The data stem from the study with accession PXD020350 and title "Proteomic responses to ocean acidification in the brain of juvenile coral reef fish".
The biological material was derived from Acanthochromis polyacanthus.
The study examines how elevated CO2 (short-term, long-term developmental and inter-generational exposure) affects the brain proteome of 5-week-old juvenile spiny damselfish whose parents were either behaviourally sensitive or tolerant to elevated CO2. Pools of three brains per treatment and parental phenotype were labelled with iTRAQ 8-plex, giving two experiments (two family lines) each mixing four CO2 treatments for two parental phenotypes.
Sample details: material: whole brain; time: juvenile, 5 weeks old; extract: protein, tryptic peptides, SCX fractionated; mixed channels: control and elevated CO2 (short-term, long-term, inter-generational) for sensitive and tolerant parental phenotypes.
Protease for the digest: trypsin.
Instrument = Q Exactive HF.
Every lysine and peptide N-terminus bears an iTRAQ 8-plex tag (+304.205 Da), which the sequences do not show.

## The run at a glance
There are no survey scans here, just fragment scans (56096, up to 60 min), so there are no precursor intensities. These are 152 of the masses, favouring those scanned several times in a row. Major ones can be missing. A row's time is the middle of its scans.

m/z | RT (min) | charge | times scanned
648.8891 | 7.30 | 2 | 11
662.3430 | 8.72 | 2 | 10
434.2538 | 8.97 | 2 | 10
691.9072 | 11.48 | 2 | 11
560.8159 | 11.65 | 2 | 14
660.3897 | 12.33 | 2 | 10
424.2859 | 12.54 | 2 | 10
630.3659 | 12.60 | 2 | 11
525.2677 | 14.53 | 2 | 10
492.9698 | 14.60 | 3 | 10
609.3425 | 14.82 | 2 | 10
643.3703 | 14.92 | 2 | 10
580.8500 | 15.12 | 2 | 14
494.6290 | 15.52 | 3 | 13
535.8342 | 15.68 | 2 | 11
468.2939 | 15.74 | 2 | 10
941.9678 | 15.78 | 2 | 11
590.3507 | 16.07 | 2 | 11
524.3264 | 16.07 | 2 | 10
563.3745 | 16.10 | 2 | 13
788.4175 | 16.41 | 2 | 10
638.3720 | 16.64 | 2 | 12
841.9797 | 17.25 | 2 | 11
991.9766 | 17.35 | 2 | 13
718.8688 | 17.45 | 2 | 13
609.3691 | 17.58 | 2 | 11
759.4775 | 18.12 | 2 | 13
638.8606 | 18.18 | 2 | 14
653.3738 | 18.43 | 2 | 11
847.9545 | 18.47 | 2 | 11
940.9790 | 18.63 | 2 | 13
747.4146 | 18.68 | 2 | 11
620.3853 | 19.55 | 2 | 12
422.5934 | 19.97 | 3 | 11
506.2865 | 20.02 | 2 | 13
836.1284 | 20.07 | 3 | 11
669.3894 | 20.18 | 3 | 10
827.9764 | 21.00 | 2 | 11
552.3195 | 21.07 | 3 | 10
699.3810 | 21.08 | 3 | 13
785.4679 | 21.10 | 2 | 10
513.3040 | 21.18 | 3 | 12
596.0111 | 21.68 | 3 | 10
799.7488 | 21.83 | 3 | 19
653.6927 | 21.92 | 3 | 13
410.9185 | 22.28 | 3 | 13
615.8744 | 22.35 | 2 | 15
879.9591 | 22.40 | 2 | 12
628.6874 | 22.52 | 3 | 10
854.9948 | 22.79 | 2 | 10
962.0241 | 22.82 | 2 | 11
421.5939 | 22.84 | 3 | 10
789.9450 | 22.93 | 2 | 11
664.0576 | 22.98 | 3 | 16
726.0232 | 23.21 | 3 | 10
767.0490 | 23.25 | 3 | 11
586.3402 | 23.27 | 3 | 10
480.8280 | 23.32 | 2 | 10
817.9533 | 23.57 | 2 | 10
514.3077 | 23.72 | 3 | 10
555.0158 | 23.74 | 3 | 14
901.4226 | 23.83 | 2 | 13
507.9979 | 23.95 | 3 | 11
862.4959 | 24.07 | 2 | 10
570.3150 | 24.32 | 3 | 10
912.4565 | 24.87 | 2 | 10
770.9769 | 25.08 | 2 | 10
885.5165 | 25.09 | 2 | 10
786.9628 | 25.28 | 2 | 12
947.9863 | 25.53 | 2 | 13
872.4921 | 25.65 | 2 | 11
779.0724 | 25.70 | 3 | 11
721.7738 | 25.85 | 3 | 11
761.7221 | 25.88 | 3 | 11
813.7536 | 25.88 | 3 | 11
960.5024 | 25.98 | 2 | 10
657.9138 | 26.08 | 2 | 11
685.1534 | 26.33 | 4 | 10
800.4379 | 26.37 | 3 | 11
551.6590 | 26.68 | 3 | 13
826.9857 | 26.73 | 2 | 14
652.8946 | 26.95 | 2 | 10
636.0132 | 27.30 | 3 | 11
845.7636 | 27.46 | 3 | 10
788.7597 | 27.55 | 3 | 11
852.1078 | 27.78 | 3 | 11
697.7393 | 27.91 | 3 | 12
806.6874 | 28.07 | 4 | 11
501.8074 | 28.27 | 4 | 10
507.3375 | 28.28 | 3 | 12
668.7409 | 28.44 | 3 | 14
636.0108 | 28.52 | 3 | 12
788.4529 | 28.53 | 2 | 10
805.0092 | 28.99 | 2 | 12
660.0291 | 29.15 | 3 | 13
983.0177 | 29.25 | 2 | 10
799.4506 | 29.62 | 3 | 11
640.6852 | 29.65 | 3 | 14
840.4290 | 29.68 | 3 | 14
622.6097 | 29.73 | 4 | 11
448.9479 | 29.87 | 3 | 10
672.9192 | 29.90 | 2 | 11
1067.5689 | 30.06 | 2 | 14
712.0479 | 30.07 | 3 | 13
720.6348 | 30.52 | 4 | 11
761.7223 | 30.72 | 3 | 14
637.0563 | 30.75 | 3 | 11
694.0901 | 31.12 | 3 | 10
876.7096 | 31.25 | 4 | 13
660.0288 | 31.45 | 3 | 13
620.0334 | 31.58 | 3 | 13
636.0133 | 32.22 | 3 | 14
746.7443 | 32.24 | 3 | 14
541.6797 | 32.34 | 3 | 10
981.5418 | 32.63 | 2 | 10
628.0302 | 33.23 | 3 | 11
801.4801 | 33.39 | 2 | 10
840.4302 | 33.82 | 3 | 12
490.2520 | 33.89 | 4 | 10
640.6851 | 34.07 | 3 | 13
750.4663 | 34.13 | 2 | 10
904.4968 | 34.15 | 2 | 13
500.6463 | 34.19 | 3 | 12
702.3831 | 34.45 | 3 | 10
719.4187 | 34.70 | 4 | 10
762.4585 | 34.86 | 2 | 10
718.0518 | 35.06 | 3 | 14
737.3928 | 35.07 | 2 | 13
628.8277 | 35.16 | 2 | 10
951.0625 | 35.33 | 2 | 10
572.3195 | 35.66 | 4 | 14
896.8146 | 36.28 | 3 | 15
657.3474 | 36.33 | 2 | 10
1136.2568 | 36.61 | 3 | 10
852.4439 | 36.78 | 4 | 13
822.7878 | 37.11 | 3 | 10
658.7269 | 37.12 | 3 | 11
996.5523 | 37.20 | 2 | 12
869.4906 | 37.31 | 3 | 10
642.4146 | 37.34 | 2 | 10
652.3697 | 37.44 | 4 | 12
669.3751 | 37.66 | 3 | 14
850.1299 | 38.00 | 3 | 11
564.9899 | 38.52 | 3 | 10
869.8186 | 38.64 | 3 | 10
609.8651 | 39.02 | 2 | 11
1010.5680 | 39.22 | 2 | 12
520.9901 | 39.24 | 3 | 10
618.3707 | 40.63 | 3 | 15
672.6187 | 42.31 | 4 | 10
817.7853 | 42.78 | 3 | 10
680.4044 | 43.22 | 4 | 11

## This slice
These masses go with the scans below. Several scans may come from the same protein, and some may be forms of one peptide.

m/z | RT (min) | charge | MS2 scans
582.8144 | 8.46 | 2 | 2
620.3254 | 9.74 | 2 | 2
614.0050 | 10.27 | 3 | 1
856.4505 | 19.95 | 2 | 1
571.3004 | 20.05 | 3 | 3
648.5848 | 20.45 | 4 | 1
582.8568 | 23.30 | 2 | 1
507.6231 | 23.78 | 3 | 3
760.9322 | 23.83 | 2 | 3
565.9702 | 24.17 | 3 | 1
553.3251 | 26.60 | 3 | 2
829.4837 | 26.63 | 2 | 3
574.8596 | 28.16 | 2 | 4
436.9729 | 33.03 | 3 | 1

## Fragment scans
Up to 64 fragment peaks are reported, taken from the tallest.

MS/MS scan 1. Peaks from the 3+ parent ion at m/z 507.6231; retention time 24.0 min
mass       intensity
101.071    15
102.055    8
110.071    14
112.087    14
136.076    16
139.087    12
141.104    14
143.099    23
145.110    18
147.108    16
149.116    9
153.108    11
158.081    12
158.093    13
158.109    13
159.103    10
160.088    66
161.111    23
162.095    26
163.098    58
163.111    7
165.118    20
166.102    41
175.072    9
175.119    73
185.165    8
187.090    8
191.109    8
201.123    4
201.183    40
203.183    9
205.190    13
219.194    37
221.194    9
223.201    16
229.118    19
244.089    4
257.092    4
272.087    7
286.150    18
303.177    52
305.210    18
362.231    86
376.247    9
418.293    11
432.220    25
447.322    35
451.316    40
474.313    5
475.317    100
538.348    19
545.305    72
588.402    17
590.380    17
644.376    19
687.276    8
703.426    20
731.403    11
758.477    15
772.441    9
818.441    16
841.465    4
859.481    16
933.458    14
Top hit: GIIDSSVIEQR, near certain, 99%
Fragment ions:
y1	175.119
y2	303.177
y3	432.220
y4	545.305
y5	644.376
y6	731.403
y7	818.441
y8	933.458
b1	362.231
b2	475.317
b3	588.402
b4	703.426
y1-17	158.093
y2-17	286.150
b5-18	772.441
b6-18	859.481
a2	447.322
int SS	175.072
int ID-28	201.123
int ID	229.118
imm(Q)	101.071
imm(E)	102.055
imm(R-17)	112.087
tag ion	305.210

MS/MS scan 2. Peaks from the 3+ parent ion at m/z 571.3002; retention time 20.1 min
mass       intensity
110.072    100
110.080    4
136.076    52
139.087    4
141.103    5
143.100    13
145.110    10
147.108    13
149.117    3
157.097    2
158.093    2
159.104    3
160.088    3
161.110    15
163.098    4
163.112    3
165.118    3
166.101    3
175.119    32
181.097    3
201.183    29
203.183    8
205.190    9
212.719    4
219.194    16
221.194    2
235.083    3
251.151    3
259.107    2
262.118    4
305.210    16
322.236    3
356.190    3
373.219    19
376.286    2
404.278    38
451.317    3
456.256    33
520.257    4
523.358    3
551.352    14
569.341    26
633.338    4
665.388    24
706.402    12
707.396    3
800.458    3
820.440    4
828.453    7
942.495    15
Top hit: VFNYNHLM(ox)PTR, near certain, 99%
Fragment ions:
y1	175.119
y3	373.219
y4	520.257
y5	633.338
b1	404.278
b2	551.352
b3	665.388
b4	828.453
b5	942.495
y1-17	158.093
y3-17	356.190
y4-64	456.256
y5-64	569.341
y6-64	706.402
y7-64	820.440
a1	376.286
a2	523.358
a4	800.458
int HL	251.151
int FN	262.118
imm(H)	110.072
imm(Y)	136.076
tag ion	305.210

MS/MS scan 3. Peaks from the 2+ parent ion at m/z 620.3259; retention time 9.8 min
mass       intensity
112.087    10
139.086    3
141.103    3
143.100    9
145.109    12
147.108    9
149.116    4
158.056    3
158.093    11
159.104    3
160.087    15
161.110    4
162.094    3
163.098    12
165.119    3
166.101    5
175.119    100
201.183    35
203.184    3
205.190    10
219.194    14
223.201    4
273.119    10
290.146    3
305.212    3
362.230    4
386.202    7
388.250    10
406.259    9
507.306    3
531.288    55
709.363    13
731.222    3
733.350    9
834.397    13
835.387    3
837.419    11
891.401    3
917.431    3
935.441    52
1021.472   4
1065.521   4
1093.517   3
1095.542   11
Top hit: TTSDGALDR, near certain, 99%
Fragment ions:
y1	175.119
y2	290.146
y5	531.288
y7	733.350
y8	834.397
b1	406.259
b2	507.306
b4	709.363
b6	837.419
b8	1065.521
y1-17	158.093
y2-17	273.119
y3-17	386.202
imm(R-17)	112.087
tag ion	305.212

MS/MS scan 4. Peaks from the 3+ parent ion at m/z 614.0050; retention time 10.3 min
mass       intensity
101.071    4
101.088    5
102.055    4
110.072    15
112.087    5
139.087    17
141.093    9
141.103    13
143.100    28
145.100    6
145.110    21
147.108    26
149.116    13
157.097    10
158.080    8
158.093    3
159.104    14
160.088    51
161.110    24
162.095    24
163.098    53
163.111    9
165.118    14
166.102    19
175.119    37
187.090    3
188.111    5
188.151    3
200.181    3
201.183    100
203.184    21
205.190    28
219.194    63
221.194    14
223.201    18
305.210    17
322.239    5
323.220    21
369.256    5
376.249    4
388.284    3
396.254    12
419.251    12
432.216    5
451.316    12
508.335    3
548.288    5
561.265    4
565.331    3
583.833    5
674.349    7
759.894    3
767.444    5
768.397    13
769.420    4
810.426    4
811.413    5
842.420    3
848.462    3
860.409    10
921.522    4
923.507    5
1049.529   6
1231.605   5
Top hit: NEKGEIEQER, very likely, 90%
Fragment ions:
y1	175.119
y3	432.216
y4	561.265
y5	674.349
y7	860.409
b1	419.251
b2	548.288
b5^2+	583.833
y1-17	158.093
imm(Q)	101.071
imm(E)	102.055
imm(R-17)	112.087
tag ion	305.210

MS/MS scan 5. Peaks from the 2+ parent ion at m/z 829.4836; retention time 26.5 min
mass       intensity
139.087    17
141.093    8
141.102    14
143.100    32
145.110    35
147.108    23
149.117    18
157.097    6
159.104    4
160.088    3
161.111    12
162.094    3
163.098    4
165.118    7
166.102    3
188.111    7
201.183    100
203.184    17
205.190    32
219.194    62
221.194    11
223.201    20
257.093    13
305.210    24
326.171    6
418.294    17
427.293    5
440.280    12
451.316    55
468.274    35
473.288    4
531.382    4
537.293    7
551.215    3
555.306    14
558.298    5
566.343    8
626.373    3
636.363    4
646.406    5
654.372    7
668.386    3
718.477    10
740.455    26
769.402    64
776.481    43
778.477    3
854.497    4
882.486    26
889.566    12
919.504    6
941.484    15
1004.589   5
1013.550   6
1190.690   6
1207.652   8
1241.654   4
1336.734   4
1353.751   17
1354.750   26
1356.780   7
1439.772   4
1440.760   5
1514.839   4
Top hit: YSVDIPLDK, near certain, 99%
Fragment ions:
y1	451.316
y2	566.343
y4	776.481
y5	889.566
y6	1004.589
y8	1190.690
b1	468.274
b2	555.306
b3	654.372
b4	769.402
b5	882.486
b8	1207.652
b2-18	537.293
b3-18	636.363
a1	440.280
a3	626.373
int DIP	326.171
tag ion	305.210

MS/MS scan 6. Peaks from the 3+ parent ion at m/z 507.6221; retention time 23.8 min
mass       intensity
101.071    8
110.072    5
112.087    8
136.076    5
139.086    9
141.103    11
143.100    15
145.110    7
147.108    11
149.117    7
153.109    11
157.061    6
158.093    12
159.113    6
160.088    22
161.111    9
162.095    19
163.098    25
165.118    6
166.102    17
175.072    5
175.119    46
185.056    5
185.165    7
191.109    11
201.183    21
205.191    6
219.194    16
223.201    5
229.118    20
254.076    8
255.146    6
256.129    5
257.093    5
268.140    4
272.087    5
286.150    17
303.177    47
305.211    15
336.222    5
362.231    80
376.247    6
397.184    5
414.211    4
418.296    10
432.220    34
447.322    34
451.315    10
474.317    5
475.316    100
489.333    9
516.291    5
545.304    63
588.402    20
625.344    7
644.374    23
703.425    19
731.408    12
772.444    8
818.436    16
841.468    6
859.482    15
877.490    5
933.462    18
The same precursor as scan 1 and at about the same time. Shared peaks include scan 1's y1, y2, y3, y4, y5, y6, y7 and y8.
Top hit: GIIDSSVIEQR, near certain, 99%
Fragment ions:
y1	175.119
y2	303.177
y3	432.220
y4	545.304
y5	644.374
y6	731.408
y7	818.436
y8	933.462
b1	362.231
b2	475.316
b3	588.402
b4	703.425
b6	877.490
y1-17	158.093
y2-17	286.150
y3-18	414.211
b5-18	772.444
b6-18	859.482
a2	447.322
int SS-18	157.061
int SS	175.072
int ID	229.118
imm(Q)	101.071
imm(R-17)	112.087
tag ion	305.211

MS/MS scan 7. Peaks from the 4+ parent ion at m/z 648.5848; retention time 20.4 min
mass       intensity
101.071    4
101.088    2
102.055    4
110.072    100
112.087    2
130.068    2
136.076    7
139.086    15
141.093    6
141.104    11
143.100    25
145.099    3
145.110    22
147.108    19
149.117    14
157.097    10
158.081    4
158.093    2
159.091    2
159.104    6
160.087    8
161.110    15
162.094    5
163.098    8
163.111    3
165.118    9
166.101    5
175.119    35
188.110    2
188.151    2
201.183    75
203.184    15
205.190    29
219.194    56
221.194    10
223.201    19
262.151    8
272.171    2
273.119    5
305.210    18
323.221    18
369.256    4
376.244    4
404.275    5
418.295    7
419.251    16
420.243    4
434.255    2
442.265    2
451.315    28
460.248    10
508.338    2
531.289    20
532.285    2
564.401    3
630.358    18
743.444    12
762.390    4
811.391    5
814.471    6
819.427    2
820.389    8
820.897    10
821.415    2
Top hit: NIDDGTTDRPYSHALVAGIDR as its M+1 isotope, near certain, 99%
Fragment ions:
y1	175.119
y4	460.248
y5	531.289
y6	630.358
y7	743.444
y8	814.471
b1	419.251
b4	762.390
b5	819.427
b12^2+	820.389
y1-17	158.093
y2-17	273.119
b12-18^2+	811.391
imm(H)	110.072
imm(R-17)	112.087
imm(Y)	136.076
tag ion	305.210
b12^2+ isotope	820.897

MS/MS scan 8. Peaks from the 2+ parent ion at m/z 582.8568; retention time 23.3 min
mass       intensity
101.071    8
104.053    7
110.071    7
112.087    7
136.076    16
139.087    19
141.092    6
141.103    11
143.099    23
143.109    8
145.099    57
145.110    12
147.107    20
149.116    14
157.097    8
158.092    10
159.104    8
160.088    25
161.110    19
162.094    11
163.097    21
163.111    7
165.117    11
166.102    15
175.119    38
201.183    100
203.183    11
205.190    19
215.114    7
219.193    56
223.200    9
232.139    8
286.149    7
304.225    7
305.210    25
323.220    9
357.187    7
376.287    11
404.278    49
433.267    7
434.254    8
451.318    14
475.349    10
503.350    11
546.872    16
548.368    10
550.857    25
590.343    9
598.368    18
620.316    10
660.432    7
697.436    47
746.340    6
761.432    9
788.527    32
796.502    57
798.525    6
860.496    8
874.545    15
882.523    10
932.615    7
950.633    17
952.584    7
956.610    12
Top hit: VVM(ox)VLAGR, near certain, 98%
Fragment ions:
y1	175.119
y2	232.139
y7	761.432
b1	404.278
b2	503.350
y1-17	158.092
y2-17	215.114
y3-17	286.149
y6-64	598.368
y7-64	697.436
a1	376.287
a2	475.349
parent-64^2+	550.857
imm(M)	104.053
imm(R-17)	112.087
tag ion	305.210

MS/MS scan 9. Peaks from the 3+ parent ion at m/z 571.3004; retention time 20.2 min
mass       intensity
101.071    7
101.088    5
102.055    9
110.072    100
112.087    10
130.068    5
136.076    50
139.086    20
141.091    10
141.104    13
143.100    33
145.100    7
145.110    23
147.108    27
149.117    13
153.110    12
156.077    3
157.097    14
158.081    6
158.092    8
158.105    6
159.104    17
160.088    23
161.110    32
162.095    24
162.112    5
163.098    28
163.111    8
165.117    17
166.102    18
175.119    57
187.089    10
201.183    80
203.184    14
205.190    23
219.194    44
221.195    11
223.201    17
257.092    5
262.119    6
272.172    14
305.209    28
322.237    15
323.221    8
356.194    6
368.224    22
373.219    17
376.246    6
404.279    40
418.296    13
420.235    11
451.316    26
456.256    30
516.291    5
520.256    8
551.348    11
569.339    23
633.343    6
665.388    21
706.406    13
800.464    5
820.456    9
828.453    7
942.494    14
Same precursor as scan 2 and at about the same time. The peaks in common include scan 2's b2, b3, b4, b5, y1, y3, y4 and y5.
Top hit: VFNYNHLM(ox)PTR, near certain, 99%
Fragment ions:
y1	175.119
y3	373.219
y4	520.256
y5	633.343
b1	404.279
b2	551.348
b3	665.388
b4	828.453
b5	942.494
y1-17	158.092
y3-17	356.194
y4-64	456.256
y5-64	569.339
a4	800.464
imm(H)	110.072
imm(R-17)	112.087
imm(Y)	136.076
tag ion	305.209

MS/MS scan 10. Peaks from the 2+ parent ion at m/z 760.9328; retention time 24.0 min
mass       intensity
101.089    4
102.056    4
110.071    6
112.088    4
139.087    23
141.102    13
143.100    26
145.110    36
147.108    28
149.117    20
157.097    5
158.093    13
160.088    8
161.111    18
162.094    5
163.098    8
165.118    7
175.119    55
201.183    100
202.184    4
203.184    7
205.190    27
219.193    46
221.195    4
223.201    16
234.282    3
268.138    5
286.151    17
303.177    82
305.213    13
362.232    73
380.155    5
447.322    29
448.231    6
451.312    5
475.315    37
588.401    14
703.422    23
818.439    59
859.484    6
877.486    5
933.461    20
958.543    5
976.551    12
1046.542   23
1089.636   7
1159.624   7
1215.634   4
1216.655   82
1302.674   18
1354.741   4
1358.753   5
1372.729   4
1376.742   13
Same neutral mass as scan 1, in a different charge state and at about the same time. Recurring here: that scan's b1, b2, b3, b4, y1, y2, y7 and y8.
Top hit: GIIDSSVIEQR, near certain, 99%
Fragment ions:
y1	175.119
y2	303.177
y7	818.439
y8	933.461
y9	1046.542
y10	1159.624
b1	362.232
b2	475.315
b3	588.401
b4	703.422
b6	877.486
b7	976.551
b8	1089.636
y1-17	158.093
y2-17	286.151
b6-18	859.484
b7-18	958.543
a2	447.322
imm(E)	102.056
imm(R-17)	112.088
tag ion	305.213

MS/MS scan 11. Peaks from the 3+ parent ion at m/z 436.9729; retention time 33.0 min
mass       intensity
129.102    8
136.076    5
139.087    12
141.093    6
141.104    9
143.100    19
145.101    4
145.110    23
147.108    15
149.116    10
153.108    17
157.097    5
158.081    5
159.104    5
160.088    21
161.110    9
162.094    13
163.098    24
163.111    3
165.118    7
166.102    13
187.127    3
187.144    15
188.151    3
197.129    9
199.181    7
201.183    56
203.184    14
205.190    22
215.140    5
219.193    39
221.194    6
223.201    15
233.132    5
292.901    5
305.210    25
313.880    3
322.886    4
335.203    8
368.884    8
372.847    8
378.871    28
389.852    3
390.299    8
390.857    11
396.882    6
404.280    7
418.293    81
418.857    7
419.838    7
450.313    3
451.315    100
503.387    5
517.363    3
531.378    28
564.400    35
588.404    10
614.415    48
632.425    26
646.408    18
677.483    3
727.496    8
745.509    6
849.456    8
Top hit: not identified

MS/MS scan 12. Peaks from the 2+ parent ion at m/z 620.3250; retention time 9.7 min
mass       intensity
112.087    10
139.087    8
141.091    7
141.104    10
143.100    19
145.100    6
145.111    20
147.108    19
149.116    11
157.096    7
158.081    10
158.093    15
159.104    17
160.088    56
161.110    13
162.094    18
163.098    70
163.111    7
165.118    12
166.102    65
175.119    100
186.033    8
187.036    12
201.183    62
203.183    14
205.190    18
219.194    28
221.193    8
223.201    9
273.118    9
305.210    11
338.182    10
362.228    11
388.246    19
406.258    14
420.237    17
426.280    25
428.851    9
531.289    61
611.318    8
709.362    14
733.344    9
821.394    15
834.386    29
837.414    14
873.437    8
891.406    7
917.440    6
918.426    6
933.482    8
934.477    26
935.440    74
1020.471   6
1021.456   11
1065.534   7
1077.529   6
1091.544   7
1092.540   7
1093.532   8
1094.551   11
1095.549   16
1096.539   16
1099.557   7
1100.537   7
Same precursor as scan 3 and at about the same time. Shared peaks include scan 3's b1, b4, b6, b8, y1, y5, y7 and y8.
Top hit: TTSDGALDR, near certain, 99%
Fragment ions:
y1	175.119
y5	531.289
y7	733.344
y8	834.386
b1	406.258
b4	709.362
b6	837.414
b8	1065.534
y1-17	158.093
y2-17	273.118
parent-18^2+	611.318
imm(R-17)	112.087
tag ion	305.210

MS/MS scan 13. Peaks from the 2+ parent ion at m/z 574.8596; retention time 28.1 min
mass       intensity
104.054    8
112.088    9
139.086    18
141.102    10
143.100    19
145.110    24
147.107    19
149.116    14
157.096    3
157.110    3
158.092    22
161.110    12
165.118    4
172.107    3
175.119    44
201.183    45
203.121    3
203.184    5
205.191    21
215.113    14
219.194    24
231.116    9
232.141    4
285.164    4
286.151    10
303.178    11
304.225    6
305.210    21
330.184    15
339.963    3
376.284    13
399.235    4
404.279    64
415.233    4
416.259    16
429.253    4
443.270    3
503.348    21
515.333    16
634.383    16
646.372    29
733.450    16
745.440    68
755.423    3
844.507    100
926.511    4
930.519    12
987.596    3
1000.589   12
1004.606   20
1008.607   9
Compared with scan 8, this peptide measures about 15.99 Da lighter. Shared peaks include that scan's b1, b2, y1 and y2. Moved by the same mass: scan 8's y7 to 745.440.
Top hit: VVMVLAGR, near certain, 99%
Fragment ions:
y1	175.119
y2	232.141
y3	303.178
y4	416.259
y5	515.333
y6	646.372
y7	745.440
b1	404.279
b2	503.348
b3	634.383
b4	733.450
y1-18	157.110
y1-17	158.092
y2-17	215.113
y3-17	286.151
y4-17	399.235
a1	376.284
int VM-28	203.121
int VM	231.116
int VMV	330.184
int VMVL	443.270
imm(M)	104.054
imm(R-17)	112.088
tag ion	305.210

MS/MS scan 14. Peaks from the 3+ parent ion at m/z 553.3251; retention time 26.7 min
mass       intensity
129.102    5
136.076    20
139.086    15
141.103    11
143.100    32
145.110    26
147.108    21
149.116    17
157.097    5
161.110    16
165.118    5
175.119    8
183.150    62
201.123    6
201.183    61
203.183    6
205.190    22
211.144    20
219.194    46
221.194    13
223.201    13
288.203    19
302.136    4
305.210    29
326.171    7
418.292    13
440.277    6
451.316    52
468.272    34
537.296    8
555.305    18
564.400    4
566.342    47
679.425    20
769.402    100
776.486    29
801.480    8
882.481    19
Same neutral mass as scan 5, in a different charge state and at about the same time. Recurring here: that scan's b1, b2, b4, b5, y1, y2 and y4.
Top hit: YSVDIPLDK, near certain, 99%
Fragment ions:
y1	451.316
y2	566.342
y3	679.425
y4	776.486
b1	468.272
b2	555.305
b4	769.402
b5	882.481
b2-18	537.296
a1	440.277
int IP-28	183.150
int IP	211.144
int DIP	326.171
imm(Y)	136.076
tag ion	305.210

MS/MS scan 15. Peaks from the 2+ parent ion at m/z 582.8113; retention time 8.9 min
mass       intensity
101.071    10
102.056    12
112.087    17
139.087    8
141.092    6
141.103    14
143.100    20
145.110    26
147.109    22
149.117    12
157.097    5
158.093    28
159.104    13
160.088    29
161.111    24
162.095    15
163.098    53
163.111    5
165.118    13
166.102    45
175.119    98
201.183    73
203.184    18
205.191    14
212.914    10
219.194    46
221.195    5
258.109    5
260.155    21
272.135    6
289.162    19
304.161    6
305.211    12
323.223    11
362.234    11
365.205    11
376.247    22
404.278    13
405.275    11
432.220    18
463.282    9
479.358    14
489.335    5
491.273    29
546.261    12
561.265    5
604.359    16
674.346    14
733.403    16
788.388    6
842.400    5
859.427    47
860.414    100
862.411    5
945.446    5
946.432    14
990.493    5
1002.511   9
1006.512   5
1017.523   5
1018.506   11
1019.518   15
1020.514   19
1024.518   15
Relative to scan 4, this peptide measures about 675.39 Da lighter. Shared peaks include that scan's y1, y3, y4 and y5.
Top hit: GEIEQER, near certain, 98%
Fragment ions:
y1	175.119
y2	304.161
y3	432.220
y4	561.265
y5	674.346
b1	362.234
b2	491.273
b3	604.359
b4	733.403
b6	990.493
y1-17	158.093
a2	463.282
imm(Q)	101.071
imm(E)	102.056
imm(R-17)	112.087
tag ion	305.211

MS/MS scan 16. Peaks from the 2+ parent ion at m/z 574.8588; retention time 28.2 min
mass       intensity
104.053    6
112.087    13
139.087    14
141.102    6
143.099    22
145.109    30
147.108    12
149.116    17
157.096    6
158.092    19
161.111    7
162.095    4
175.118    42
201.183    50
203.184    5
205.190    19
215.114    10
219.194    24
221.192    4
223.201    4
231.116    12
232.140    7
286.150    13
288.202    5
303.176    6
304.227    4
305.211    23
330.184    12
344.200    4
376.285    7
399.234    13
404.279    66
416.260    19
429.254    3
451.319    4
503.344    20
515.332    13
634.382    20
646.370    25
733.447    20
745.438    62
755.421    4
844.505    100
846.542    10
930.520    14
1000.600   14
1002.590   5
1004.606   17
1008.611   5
The same precursor as scan 13 and at about the same time. Recurring here: that scan's b4, y1, y2, y3, y4, y5, y6 and y7.
Top hit: VVMVLAGR, near certain, 99%
Fragment ions:
y1	175.118
y2	232.140
y3	303.176
y4	416.260
y5	515.332
y6	646.370
y7	745.438
b1	404.279
b2	503.344
b3	634.382
b4	733.447
b5	846.542
y1-17	158.092
y2-17	215.114
y3-17	286.150
y4-17	399.234
a1	376.285
int VM	231.116
int VMV	330.184
int MVL	344.200
imm(M)	104.053
imm(R-17)	112.087
tag ion	305.211

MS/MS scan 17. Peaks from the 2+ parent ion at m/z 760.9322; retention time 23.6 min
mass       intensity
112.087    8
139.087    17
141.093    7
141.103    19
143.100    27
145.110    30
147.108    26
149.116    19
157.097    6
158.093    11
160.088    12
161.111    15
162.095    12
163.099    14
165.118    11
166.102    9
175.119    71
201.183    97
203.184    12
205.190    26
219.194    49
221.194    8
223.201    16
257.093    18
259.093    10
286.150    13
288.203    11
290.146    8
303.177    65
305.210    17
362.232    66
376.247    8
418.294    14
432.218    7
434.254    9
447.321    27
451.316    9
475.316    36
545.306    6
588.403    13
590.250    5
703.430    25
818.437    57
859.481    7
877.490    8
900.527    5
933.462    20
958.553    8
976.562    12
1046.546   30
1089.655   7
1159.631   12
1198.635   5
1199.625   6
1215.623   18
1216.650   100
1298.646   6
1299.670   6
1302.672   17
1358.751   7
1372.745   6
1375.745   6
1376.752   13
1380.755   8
Same precursor as scan 10 and at about the same time. Recurring here: that scan's b7, b8, y1, y2, y7, y8, y9 and y10.
Top hit: GIIDSSVIEQR, near certain, 99%
Fragment ions:
y1	175.119
y2	303.177
y3	432.218
y4	545.306
y7	818.437
y8	933.462
y9	1046.546
y10	1159.631
b1	362.232
b2	475.316
b3	588.403
b4	703.430
b6	877.490
b7	976.562
b8	1089.655
y1-17	158.093
y2-17	286.150
b6-18	859.481
b7-18	958.553
a2	447.321
imm(R-17)	112.087
tag ion	305.210

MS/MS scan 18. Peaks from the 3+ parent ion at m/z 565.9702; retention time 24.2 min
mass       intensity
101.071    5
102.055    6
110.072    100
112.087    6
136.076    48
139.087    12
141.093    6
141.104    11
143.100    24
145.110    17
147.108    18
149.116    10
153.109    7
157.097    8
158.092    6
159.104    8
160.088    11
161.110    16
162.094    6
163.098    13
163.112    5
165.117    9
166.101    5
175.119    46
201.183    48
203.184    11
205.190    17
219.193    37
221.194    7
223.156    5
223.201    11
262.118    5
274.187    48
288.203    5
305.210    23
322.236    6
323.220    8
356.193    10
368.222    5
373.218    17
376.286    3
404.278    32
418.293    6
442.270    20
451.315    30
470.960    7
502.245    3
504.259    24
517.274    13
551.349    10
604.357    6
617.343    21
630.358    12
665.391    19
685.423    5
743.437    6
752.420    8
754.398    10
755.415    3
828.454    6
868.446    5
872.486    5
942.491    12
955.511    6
Compared with scan 2, the neutral mass is about 15.99 Da lighter. The peaks in common include that scan's b1, b2, b3, b4, b5, y1 and y3. Moved by the same mass: scan 2's y4 to 504.259, y5 to 617.343.
Top hit: VFNYNHLMPTR, near certain, 99%
Fragment ions:
y1	175.119
y3	373.218
y4	504.259
y5	617.343
y6	754.398
y7	868.446
b1	404.278
b2	551.349
b3	665.391
b4	828.454
b5	942.491
y1-17	158.092
y3-17	356.193
a1	376.286
imm(H)	110.072
imm(R-17)	112.087
imm(Y)	136.076
tag ion	305.210
Likely co-fragmented peptide: HLEAAEILGADVR, charge 3, m/z 566.65; its peaks: y2 274.187, y5 517.274, y6 630.358, y7 743.437, y8 872.486, b6 955.511

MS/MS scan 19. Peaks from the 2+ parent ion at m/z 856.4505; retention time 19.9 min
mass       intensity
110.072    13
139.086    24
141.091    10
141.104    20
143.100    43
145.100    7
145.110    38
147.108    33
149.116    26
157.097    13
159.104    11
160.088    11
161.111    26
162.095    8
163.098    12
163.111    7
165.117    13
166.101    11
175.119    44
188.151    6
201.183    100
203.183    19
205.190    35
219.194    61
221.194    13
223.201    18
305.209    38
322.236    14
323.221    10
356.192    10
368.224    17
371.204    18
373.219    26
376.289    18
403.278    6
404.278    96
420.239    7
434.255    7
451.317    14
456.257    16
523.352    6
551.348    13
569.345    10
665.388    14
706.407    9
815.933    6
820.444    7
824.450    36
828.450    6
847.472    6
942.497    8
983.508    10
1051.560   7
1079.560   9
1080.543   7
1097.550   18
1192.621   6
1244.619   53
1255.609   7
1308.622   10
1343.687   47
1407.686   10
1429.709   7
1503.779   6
The same neutral mass as scan 9, in a different charge state and at about the same time. Shared peaks include scan 9's b1, b2, b3, b4, b5, y1 and y3.
Top hit: VFNYNHLM(ox)PTR, near certain, 99%
Fragment ions:
y1	175.119
y3	373.219
y10	1308.622
b1	404.278
b2	551.348
b3	665.388
b4	828.450
b5	942.497
b6	1079.560
b7	1192.621
y3-17	356.192
y4-64	456.257
y7-64	820.444
y8-64	983.508
y9-64	1097.550
y10-64	1244.619
a1	376.289
a2	523.352
a6	1051.560
parent-64^2+	824.450
imm(H)	110.072
tag ion	305.209

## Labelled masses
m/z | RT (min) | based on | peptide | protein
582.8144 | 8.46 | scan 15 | GEIEQER | Calcium-transporting ATPase (A0A3Q1EGS4)
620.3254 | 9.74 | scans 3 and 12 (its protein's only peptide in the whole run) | TTSDGALDR | glutaminase (A0A3Q1FYS6) (rests on one peptide)
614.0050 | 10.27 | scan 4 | NEKGEIEQER | Calcium-transporting ATPase (A0A3Q1EGS4)
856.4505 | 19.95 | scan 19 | VFNYNHLM(ox)PTR | 60S ribosomal protein L27 (A0A3Q1FGU9)
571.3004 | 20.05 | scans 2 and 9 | VFNYNHLM(ox)PTR | 60S ribosomal protein L27 (A0A3Q1FGU9)
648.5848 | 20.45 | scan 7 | NIDDGTTDRPYSHALVAGIDR as its M+1 isotope | 60S ribosomal protein L27 (A0A3Q1FGU9)
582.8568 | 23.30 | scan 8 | VVM(ox)VLAGR | 60S ribosomal protein L27 (A0A3Q1FGU9)
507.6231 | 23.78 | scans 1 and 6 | GIIDSSVIEQR | Calcium-transporting ATPase (A0A3Q1EGS4)
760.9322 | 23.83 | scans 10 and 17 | GIIDSSVIEQR | Calcium-transporting ATPase (A0A3Q1EGS4)
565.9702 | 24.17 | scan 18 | VFNYNHLMPTR | 60S ribosomal protein L27 (A0A3Q1FGU9)
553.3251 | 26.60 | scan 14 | YSVDIPLDK | 60S ribosomal protein L27 (A0A3Q1FGU9)
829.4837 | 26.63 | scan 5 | YSVDIPLDK | 60S ribosomal protein L27 (A0A3Q1FGU9)
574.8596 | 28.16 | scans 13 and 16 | VVMVLAGR | 60S ribosomal protein L27 (A0A3Q1FGU9)
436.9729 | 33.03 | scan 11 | not assigned | -

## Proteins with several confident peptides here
- Scans 1, 4, 6, 10, 15 and 17: 3 peptides of Calcium-transporting ATPase (A0A3Q1EGS4). These scans cover residues 728-737 and 762-772 of its 1226 residues.
- Scans 2, 5, 7, 8, 9, 13, 14, 16, 18 and 19: 4 peptides of 60S ribosomal protein L27 (A0A3Q1FGU9). These scans cover residues 10-17, 28-48 and 74-93 of its 136 residues.